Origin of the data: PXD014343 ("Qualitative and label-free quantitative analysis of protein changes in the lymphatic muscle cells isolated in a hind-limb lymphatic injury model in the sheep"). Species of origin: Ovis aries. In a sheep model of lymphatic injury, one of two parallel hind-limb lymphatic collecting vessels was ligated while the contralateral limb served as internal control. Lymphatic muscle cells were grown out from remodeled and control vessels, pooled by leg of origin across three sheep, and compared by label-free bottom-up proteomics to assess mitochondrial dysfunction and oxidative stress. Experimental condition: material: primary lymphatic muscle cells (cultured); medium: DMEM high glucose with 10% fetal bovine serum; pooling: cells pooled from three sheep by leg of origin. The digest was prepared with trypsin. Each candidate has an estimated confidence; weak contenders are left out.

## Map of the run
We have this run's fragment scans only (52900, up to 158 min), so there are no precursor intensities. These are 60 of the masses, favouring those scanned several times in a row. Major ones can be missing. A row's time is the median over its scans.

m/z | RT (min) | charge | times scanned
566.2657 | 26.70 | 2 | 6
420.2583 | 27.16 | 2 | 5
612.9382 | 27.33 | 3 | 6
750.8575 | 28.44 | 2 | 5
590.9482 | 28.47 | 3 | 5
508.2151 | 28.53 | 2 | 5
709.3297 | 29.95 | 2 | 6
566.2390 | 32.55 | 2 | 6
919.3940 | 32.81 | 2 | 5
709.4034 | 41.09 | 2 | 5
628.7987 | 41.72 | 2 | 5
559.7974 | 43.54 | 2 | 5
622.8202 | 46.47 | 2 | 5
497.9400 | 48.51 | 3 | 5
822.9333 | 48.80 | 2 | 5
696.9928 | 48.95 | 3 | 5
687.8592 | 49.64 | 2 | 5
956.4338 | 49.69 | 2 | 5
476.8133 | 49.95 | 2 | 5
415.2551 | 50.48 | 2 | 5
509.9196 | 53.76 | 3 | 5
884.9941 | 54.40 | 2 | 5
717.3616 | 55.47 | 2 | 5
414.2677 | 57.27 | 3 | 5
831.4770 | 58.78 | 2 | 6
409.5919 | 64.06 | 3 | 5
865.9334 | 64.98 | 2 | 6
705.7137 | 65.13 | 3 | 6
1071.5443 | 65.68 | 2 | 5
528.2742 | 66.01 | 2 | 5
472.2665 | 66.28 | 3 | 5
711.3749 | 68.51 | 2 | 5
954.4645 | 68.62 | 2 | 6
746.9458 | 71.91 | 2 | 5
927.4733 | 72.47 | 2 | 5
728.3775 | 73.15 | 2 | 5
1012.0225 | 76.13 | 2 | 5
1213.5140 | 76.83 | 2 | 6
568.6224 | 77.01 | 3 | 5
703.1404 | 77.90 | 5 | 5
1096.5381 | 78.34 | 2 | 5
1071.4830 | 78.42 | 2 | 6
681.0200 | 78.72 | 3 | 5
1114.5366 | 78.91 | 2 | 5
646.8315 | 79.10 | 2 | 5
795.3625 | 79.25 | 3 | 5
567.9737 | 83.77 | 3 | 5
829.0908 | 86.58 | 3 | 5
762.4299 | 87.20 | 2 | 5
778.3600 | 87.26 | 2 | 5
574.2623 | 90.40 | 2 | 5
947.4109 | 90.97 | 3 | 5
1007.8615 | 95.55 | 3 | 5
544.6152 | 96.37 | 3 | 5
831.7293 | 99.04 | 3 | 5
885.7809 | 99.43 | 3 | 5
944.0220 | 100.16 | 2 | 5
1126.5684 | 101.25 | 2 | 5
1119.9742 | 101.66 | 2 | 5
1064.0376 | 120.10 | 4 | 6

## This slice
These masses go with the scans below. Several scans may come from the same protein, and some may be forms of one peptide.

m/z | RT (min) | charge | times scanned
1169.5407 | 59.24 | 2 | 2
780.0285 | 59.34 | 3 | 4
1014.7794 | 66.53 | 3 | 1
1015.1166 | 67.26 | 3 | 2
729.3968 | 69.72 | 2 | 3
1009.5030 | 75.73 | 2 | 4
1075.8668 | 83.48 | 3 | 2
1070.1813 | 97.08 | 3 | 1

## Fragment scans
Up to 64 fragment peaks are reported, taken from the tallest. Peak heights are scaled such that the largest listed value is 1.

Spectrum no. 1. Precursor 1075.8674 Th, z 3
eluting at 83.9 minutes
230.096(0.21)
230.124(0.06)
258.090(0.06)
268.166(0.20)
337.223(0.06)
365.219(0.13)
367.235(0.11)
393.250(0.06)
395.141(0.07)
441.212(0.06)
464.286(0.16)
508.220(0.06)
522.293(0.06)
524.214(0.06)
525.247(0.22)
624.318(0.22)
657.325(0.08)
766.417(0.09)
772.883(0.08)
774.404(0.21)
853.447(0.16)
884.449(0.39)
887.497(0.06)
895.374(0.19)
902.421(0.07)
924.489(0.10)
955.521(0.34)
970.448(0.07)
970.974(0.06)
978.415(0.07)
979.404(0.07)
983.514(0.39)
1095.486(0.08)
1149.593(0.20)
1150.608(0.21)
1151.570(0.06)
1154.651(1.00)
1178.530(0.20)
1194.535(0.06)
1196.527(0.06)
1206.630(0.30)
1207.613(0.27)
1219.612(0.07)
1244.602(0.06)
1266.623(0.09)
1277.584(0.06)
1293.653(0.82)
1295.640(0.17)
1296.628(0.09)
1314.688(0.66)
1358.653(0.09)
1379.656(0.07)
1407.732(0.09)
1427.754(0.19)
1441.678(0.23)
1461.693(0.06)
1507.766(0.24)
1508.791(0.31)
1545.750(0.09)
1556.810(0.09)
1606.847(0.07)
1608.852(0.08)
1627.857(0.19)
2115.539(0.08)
Match: C[Carbamidomethyl]PPGIVPAC[Carbamidomethyl]HNSIDTVTISGPQASMLEFVK
ID confidence: probable, 90%
From: Fatty acid synthase (FASN, A0AC11CTH7)
Peak labels: 230.096 is a2; 258.090 is b2; 268.166 is internal PGI; 365.219 is internal PPGI; 367.235 is internal PGIV; 393.250 is y3; 464.286 is internal PPGIV; 522.293 is y4; 525.247 is b5; 624.318 is b6; 766.417 is y6; 774.404 is b8-H2O; 853.447 is y7; 924.489 is y8; 1149.593 is y10; 1151.570 is b22++; 1206.630 is y11; 1244.602 is y23-NH3++; 1293.653 is y12; 1407.732 is y26++; 1507.766 is y14; 1606.847 is y15

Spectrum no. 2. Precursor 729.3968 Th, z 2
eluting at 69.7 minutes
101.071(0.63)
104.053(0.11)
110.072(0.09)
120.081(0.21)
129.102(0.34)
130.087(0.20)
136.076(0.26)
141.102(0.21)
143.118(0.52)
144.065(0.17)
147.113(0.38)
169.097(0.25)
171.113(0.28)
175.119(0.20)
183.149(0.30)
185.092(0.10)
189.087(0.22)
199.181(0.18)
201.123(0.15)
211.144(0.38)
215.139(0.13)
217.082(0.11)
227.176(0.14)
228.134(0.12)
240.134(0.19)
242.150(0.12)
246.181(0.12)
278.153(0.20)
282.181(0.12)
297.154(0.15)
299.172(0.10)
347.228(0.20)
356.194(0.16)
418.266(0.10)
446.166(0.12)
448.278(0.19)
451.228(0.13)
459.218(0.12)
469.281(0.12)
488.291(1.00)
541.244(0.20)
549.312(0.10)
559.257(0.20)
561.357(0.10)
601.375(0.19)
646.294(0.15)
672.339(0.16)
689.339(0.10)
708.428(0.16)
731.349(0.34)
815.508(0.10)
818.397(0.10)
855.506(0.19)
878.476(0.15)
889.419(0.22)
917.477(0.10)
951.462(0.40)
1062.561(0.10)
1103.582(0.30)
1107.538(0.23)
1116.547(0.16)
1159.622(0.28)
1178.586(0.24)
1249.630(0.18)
Match: GLQPSC[Carbamidomethyl]TIIPLMK
ID confidence: secure, 99%
From: Fatty acid synthase (FASN, A0AC11CTH7)
Peak labels: 101.071 is immonium Q; 104.053 is immonium M; 129.102 is y1-H2O; 130.087 is y1-NH3; 143.118 is a2; 147.113 is y1; 171.113 is b2; 278.153 is y2; 299.172 is b3; 488.291 is y4; 559.257 is internal PSC[Carbamidomethyl]TI; 601.375 is y5; 672.339 is internal PSC[Carbamidomethyl]TII; 815.508 is y7; 1062.561 is y9; 1159.622 is y10

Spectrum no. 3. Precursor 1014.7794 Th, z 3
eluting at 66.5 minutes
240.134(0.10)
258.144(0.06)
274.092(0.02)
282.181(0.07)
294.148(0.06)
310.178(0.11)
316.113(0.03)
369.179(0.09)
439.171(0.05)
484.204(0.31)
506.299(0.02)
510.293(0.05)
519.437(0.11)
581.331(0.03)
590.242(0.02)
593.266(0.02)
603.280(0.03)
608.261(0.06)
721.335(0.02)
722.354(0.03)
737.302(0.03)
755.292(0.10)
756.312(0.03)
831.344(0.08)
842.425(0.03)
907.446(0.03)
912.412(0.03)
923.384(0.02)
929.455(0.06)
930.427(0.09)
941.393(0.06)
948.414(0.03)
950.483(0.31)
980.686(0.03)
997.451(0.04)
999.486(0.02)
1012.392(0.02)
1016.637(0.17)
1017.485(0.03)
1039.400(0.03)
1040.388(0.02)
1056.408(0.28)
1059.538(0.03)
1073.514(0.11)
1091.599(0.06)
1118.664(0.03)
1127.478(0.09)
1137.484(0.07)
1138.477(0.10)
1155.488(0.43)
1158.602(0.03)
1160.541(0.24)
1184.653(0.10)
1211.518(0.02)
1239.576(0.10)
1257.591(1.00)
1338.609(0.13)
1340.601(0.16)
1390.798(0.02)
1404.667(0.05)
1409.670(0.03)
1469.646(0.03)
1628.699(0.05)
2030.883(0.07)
Match: WDHSQTWDVPAAEDFPSGSSSSSATVYK
ID confidence: probable, 90%
From: Fatty acid synthase (FASN, A0AC11CTH7)
Peak labels: 240.134 is internal PAA; 310.178 is y2; 316.113 is internal AED; 369.179 is internal PAAE; 439.171 is b3; 484.204 is internal PAAED; 510.293 is y4; 581.331 is y5; 737.302 is b6-H2O; 842.425 is y8; 923.384 is b7-H2O; 929.455 is y9; 941.393 is b7; 1039.400 is b8-NH3; 1056.408 is b8; 1073.514 is y11; 1137.484 is b9-H2O; 1138.477 is b9-NH3; 1155.488 is b9; 1160.541 is y12; 1239.576 is y13-H2O; 1257.591 is y13; 1404.667 is y14

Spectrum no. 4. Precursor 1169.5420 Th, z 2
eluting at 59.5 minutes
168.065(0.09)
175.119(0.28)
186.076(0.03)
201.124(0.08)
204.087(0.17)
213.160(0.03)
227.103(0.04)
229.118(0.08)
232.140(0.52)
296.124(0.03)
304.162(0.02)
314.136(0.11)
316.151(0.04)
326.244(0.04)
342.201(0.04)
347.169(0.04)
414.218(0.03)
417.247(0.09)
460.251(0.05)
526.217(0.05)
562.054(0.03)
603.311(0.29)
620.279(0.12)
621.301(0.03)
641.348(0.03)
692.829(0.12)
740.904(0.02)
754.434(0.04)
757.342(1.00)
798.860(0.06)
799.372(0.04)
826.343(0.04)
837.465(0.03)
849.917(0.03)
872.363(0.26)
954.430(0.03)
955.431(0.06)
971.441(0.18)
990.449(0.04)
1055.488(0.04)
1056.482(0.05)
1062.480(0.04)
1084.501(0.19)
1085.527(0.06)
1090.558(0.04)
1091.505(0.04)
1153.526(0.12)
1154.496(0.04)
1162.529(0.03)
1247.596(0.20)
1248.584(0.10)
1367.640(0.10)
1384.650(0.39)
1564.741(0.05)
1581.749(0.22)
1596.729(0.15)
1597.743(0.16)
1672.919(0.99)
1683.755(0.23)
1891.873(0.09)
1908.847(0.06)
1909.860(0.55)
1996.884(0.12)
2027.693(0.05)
Match: IDISPESPDHYLVDHC[Carbamidomethyl]IDGR
ID confidence: secure, 99%
From: Fatty acid synthase (FASN, A0AC11CTH7)
Peak labels: 175.119 is y1; 201.124 is a2; 213.160 is internal LV; 227.103 is internal PE; 229.118 is b2; 232.140 is y2; 296.124 is internal SPE-H2O; 314.136 is internal SPE; 316.151 is internal DIS; 342.201 is b3; 347.169 is y3; 460.251 is y4; 526.217 is internal PESPD; 620.279 is y5; 692.829 is y11++; 757.342 is y6; 798.860 is y13++; 872.363 is y7; 954.430 is b9; 955.431 is y16++; 971.441 is y8; 990.449 is y17-NH3++; 1055.488 is y18++; 1084.501 is y9; 1091.505 is b10; 1247.596 is y10; 1367.640 is b12; 1384.650 is y11; 1581.749 is b14; 1596.729 is y13; 1597.743 is y13 iso1; 1683.755 is y14; 1891.873 is y16-H2O; 1909.860 is y16; 1996.884 is y17

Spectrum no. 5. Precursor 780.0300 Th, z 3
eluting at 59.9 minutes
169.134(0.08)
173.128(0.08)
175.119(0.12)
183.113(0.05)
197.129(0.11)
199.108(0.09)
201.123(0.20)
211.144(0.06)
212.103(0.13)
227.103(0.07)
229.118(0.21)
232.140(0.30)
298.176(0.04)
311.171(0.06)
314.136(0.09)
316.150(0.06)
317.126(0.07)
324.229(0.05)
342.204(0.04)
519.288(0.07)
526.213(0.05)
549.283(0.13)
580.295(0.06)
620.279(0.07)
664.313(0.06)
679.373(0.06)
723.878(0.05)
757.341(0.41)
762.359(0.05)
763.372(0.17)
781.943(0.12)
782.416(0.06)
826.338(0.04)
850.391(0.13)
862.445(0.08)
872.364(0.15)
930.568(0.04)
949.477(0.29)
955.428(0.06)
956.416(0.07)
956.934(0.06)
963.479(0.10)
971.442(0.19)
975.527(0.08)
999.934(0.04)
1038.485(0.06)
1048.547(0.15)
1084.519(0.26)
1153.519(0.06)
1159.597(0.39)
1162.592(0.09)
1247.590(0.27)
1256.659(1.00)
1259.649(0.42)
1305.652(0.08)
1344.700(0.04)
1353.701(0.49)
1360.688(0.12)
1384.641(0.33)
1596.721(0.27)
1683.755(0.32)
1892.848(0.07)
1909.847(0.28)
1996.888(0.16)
The same neutral mass as scan 4, at another charge and at about the same time. The peaks in common include that scan's y9, y10, y11, y13, y14, y16, y16++ and y17.
Match: IDISPESPDHYLVDHC[Carbamidomethyl]IDGR
ID confidence: secure, 99%
From: Fatty acid synthase (FASN, A0AC11CTH7)
Peak labels: 175.119 is y1; 201.123 is a2; 229.118 is b2; 232.140 is y2; 314.136 is internal SPE; 316.150 is internal DIS; 342.204 is b3; 526.213 is internal PESPD; 620.279 is y5; 757.341 is y6; 872.364 is y7; 955.428 is y16++; 971.442 is y8; 1084.519 is y9; 1247.590 is y10; 1384.641 is y11; 1596.721 is y13; 1683.755 is y14; 1909.847 is y16; 1996.888 is y17
Probably co-isolated: VPTPNVSVVDLTC[Carbamidomethyl]R [z=2] - 197.129 is b2; 298.176 is b3; 549.283 is y4; 664.313 is y5; 763.372 is y6; 862.445 is y7; 949.477 is y8; 1048.547 is y9; 1162.592 is y10; 1360.688 is y12

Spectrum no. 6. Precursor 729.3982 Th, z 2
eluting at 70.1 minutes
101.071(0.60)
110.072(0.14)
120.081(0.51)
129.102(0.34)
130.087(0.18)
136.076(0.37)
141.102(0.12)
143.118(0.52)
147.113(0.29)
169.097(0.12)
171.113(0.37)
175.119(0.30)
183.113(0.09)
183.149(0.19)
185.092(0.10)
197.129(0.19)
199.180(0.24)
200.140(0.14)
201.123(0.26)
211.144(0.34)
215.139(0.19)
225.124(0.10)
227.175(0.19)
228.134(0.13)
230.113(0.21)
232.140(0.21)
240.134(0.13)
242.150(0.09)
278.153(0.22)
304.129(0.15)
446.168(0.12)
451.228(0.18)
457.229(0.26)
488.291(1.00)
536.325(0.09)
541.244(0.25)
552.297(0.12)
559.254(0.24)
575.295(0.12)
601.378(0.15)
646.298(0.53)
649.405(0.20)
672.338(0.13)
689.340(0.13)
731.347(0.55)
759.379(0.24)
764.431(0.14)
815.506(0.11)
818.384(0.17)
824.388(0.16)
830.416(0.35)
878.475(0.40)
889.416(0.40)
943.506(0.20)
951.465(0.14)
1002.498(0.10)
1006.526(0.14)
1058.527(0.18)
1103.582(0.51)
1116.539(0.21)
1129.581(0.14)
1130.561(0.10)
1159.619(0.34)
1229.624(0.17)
Same precursor as scan 2 and at about the same time. Recurring here: that scan's b2, y1, y2, y4, y5, y7 and y10.
Match: GLQPSC[Carbamidomethyl]TIIPLMK
ID confidence: secure, 99%
From: Fatty acid synthase (FASN, A0AC11CTH7)
Peak labels: 101.071 is immonium Q; 129.102 is y1-H2O; 130.087 is y1-NH3; 143.118 is a2; 147.113 is y1; 171.113 is b2; 278.153 is y2; 446.168 is internal PSC[Carbamidomethyl]T; 488.291 is y4; 559.254 is internal PSC[Carbamidomethyl]TI; 601.378 is y5; 672.338 is internal PSC[Carbamidomethyl]TII; 815.506 is y7; 1159.619 is y10

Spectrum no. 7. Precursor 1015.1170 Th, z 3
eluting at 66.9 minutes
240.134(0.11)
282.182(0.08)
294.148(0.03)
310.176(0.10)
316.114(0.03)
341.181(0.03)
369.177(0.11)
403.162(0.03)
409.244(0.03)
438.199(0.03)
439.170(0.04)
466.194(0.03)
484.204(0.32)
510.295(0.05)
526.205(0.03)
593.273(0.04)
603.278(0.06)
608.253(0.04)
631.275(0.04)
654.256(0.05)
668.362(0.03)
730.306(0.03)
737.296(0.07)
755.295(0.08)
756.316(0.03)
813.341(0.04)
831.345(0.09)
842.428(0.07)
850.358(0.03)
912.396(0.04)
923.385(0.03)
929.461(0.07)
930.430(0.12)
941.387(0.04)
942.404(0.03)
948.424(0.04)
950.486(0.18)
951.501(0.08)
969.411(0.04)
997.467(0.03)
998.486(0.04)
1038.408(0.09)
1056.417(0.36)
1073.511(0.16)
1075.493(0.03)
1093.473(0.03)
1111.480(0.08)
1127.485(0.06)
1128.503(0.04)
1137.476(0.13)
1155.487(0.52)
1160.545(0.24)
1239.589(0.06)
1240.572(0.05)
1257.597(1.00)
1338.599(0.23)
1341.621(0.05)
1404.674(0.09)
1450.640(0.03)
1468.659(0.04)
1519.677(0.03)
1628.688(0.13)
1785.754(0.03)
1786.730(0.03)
Match: WDHSQTWDVPAAEDFPSGSSSSSATVYK isolated at M+1
ID confidence: secure, 99%
From: Fatty acid synthase (FASN, A0AC11CTH7)
Peak labels: 240.134 is internal PAA; 310.176 is y2; 316.114 is internal AED; 369.177 is internal PAAE; 403.162 is internal TWD; 409.244 is y3; 439.170 is b3; 484.204 is internal PAAED; 510.295 is y4; 526.205 is b4; 631.275 is internal PAAEDF; 654.256 is b5; 668.362 is y6; 737.296 is b6-H2O; 842.428 is y8; 923.385 is b7-H2O; 929.461 is y9; 941.387 is b7; 998.486 is y10-H2O; 1038.408 is b8-H2O; 1056.417 is b8; 1073.511 is y11; 1127.485 is a9; 1137.476 is b9-H2O; 1155.487 is b9; 1160.545 is y12; 1239.589 is y13-H2O; 1240.572 is y13-NH3; 1257.597 is y13; 1404.674 is y14; 1519.677 is y15; 1785.754 is b15

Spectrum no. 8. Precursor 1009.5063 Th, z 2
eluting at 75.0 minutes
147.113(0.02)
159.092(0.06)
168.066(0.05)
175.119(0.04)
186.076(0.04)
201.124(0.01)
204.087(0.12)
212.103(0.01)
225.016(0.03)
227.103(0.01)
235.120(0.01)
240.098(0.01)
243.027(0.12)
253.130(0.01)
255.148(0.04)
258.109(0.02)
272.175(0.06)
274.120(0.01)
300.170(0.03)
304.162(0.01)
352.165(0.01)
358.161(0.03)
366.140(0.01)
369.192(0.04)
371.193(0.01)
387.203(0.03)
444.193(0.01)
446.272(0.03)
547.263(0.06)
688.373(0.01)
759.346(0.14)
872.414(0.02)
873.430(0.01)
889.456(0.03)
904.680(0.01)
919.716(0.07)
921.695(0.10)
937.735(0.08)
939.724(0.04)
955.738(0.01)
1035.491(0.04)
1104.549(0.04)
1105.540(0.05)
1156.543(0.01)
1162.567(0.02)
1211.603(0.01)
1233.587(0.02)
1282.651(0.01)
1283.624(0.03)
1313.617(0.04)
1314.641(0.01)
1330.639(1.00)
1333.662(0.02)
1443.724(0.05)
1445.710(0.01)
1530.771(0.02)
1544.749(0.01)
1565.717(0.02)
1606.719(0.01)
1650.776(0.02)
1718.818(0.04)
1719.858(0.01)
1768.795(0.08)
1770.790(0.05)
Match: WLSTSIPESQWQESLAR
ID confidence: secure, 99%
From: Fatty acid synthase (FASN, A0AC11CTH7)
Peak labels: 159.092 is immonium W; 175.119 is y1; 201.124 is internal LS; 227.103 is internal PE; 240.098 is internal QE-H2O; 258.109 is internal QE; 272.175 is a2; 300.170 is b2; 369.192 is b3-H2O; 387.203 is b3; 446.272 is y4; 688.373 is b6; 872.414 is y7-NH3; 889.456 is y7; 1104.549 is y9; 1233.587 is y10; 1313.617 is y11-NH3; 1330.639 is y11; 1443.724 is y12; 1530.771 is y13; 1718.818 is y15

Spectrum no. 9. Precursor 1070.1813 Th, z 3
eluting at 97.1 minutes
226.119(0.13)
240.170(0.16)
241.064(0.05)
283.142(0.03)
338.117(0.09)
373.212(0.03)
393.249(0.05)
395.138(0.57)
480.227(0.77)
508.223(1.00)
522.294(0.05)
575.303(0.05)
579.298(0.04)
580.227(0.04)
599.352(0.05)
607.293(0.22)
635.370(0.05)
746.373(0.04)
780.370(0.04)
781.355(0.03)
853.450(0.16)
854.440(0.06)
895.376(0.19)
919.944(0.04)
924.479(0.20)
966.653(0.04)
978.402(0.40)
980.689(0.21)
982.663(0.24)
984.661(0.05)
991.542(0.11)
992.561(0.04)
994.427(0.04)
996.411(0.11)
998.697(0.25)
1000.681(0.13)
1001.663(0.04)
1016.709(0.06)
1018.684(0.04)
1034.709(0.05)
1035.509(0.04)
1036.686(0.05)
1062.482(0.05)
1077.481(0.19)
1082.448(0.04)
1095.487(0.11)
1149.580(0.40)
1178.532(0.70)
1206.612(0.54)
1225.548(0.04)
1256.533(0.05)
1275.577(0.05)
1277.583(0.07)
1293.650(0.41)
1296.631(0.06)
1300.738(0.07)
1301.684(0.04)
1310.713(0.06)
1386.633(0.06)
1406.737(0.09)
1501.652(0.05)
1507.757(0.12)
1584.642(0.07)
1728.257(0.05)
Relative to scan 1, the neutral mass is about 17.06 Da lighter. The peaks in common include that scan's y3, y4, y7, y8, y10, y11, y12 and y14.
Match: C[Pyro-carbamidomethyl]PPGIVPAC[Carbamidomethyl]HNSIDTVTISGPQASMLEFVK
ID confidence: favoured, 75%
From: Fatty acid synthase (FASN, A0AC11CTH7), if the peptide is right
Peak labels: 226.119 is internal PQ; 241.064 is b2; 283.142 is internal GPQ; 338.117 is b3; 393.249 is y3; 395.138 is b4; 480.227 is a5; 508.223 is b5; 522.294 is y4; 575.303 is y10++; 579.298 is a6; 580.227 is internal PAC[Carbamidomethyl]HN; 607.293 is b6; 635.370 is y5; 853.450 is y7; 854.440 is y16++; 924.479 is y8; 1035.509 is y9-NH3; 1149.580 is y10; 1206.612 is y11; 1256.533 is b12-NH3; 1293.650 is y12; 1386.633 is b13; 1406.737 is y13; 1501.652 is b14; 1507.757 is y14

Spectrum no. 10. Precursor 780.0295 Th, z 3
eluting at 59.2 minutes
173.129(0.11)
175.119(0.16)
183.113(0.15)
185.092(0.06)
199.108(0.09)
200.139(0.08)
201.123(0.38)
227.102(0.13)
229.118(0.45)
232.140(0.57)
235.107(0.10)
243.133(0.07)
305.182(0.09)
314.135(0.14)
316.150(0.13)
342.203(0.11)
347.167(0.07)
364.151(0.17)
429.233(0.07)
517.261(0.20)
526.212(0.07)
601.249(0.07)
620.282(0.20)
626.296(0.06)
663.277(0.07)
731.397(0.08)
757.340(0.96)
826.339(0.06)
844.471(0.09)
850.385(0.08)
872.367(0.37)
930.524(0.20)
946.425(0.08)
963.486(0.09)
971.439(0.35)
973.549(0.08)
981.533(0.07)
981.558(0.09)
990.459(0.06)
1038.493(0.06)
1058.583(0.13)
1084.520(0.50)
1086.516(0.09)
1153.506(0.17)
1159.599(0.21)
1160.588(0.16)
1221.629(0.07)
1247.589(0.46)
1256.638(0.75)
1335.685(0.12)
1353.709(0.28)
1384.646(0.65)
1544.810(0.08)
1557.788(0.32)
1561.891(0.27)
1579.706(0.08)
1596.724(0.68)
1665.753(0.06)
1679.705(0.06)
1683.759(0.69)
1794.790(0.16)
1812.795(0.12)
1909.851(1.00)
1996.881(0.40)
The same precursor as scan 5. Recurring here: that scan's y8, y9, y10, y11, y13, y14, y16 and y17.
Match: IDISPESPDHYLVDHC[Carbamidomethyl]IDGR
ID confidence: secure, 99%
From: Fatty acid synthase (FASN, A0AC11CTH7)
Peak labels: 175.119 is y1; 185.092 is internal SP; 199.108 is internal PE-CO; 201.123 is a2; 227.102 is internal PE; 229.118 is b2; 232.140 is y2; 314.135 is internal SPE; 316.150 is internal DIS; 342.203 is b3; 347.167 is y3; 429.233 is b4; 526.212 is internal PESPD; 620.282 is y5; 626.296 is internal PDHYL; 663.277 is internal PESPDH; 757.340 is y6; 872.367 is y7; 946.425 is y16-H2O++; 971.439 is y8; 1084.520 is y9; 1247.589 is y10; 1384.646 is y11; 1579.706 is y13-NH3; 1596.724 is y13; 1665.753 is y14-H2O; 1683.759 is y14; 1794.790 is y15-H2O; 1812.795 is y15; 1909.851 is y16; 1996.881 is y17

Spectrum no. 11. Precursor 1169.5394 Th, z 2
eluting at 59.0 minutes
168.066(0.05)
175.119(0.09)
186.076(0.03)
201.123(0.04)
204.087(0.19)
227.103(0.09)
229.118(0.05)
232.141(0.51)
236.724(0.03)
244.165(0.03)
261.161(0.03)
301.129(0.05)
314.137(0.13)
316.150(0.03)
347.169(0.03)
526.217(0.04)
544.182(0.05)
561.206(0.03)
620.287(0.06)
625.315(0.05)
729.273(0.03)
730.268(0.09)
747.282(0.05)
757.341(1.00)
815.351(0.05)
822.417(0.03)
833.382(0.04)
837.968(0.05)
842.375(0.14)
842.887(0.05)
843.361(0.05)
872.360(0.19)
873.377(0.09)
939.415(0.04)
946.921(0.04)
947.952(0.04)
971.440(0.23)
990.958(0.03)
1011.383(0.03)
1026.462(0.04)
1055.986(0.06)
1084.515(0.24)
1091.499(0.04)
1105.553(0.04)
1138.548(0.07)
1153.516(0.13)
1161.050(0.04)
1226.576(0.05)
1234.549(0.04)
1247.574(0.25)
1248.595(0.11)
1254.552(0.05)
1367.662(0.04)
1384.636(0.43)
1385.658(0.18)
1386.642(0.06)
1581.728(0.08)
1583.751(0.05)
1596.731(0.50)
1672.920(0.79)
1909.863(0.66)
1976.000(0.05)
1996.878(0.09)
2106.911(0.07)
The same neutral mass as scan 10, at another charge and at about the same time. The peaks in common include scan 10's y7, y8, y9, y10, y11, y13, y16 and y17.
Match: IDISPESPDHYLVDHC[Carbamidomethyl]IDGR
ID confidence: secure, 99%
From: Fatty acid synthase (FASN, A0AC11CTH7)
Peak labels: 175.119 is y1; 201.123 is a2; 227.103 is internal PE; 229.118 is b2; 232.141 is y2; 301.129 is internal HY; 314.137 is internal SPE; 316.150 is internal DIS; 347.169 is y3; 526.217 is internal PESPD; 620.287 is y5; 757.341 is y6; 833.382 is y14-H2O++; 842.375 is y14++; 872.360 is y7; 946.921 is y16-NH3++; 971.440 is y8; 1084.515 is y9; 1091.499 is b10; 1161.050 is p-NH3++; 1226.576 is a11; 1247.574 is y10; 1254.552 is b11; 1367.662 is b12; 1384.636 is y11; 1581.728 is b14; 1596.731 is y13; 1909.863 is y16; 1996.878 is y17; 2106.911 is b18

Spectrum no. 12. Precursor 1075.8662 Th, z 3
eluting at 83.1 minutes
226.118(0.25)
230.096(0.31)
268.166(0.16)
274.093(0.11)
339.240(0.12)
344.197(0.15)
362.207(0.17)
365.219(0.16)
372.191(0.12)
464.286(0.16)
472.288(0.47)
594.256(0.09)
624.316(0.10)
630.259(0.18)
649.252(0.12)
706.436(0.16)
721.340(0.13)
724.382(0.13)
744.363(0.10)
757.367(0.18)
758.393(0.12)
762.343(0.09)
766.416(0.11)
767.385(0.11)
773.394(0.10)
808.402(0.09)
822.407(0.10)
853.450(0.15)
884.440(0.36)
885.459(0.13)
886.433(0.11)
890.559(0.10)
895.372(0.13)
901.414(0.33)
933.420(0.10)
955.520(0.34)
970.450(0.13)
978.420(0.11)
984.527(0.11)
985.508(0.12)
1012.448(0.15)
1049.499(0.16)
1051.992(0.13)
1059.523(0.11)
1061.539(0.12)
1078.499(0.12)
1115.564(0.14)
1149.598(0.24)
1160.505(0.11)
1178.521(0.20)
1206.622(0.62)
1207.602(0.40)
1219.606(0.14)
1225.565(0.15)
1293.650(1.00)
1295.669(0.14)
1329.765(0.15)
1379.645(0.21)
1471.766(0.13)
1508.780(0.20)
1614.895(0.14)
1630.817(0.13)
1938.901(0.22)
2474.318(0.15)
Same precursor as scan 1. The peaks in common include scan 1's b6, y6, y7, y10, y11 and y12.
Match: C[Carbamidomethyl]PPGIVPAC[Carbamidomethyl]HNSIDTVTISGPQASMLEFVK
ID confidence: uncertain, 60%
From: Fatty acid synthase (FASN, A0AC11CTH7), if the peptide is right
Peak labels: 230.096 is a2; 268.166 is internal PGI; 365.219 is internal PPGI; 464.286 is internal PPGIV; 624.316 is b6; 766.416 is y6; 853.450 is y7; 901.414 is b17-H2O++; 1149.598 is y10; 1206.622 is y11; 1293.650 is y12

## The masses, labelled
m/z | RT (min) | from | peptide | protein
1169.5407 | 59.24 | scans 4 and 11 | IDISPESPDHYLVDHC[Carbamidomethyl]IDGR | FASN
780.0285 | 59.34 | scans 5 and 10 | IDISPESPDHYLVDHC[Carbamidomethyl]IDGR | FASN
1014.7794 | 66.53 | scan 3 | WDHSQTWDVPAAEDFPSGSSSSSATVYK | FASN
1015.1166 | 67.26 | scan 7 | WDHSQTWDVPAAEDFPSGSSSSSATVYK isolated at M+1 | FASN
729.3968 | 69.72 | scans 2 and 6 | GLQPSC[Carbamidomethyl]TIIPLMK | FASN
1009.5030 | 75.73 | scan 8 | WLSTSIPESQWQESLAR | FASN
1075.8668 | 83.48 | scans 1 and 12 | C[Carbamidomethyl]PPGIVPAC[Carbamidomethyl]HNSIDTVTISGPQASMLEFVK | FASN
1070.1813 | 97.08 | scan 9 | C[Pyro-carbamidomethyl]PPGIVPAC[Carbamidomethyl]HNSIDTVTISGPQASMLEFVK (uncertain) | FASN, if the peptide is right

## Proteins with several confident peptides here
- Scans 1, 2, 3, 4, 5, 6, 7, 8, 10 and 11: 5 peptides of Fatty acid synthase (FASN, A0AC11CTH7). These scans cover residues 643-672, 721-737, 783-795 and 845-892 of its 2524 residues. Scans 9 and 12 may belong here too.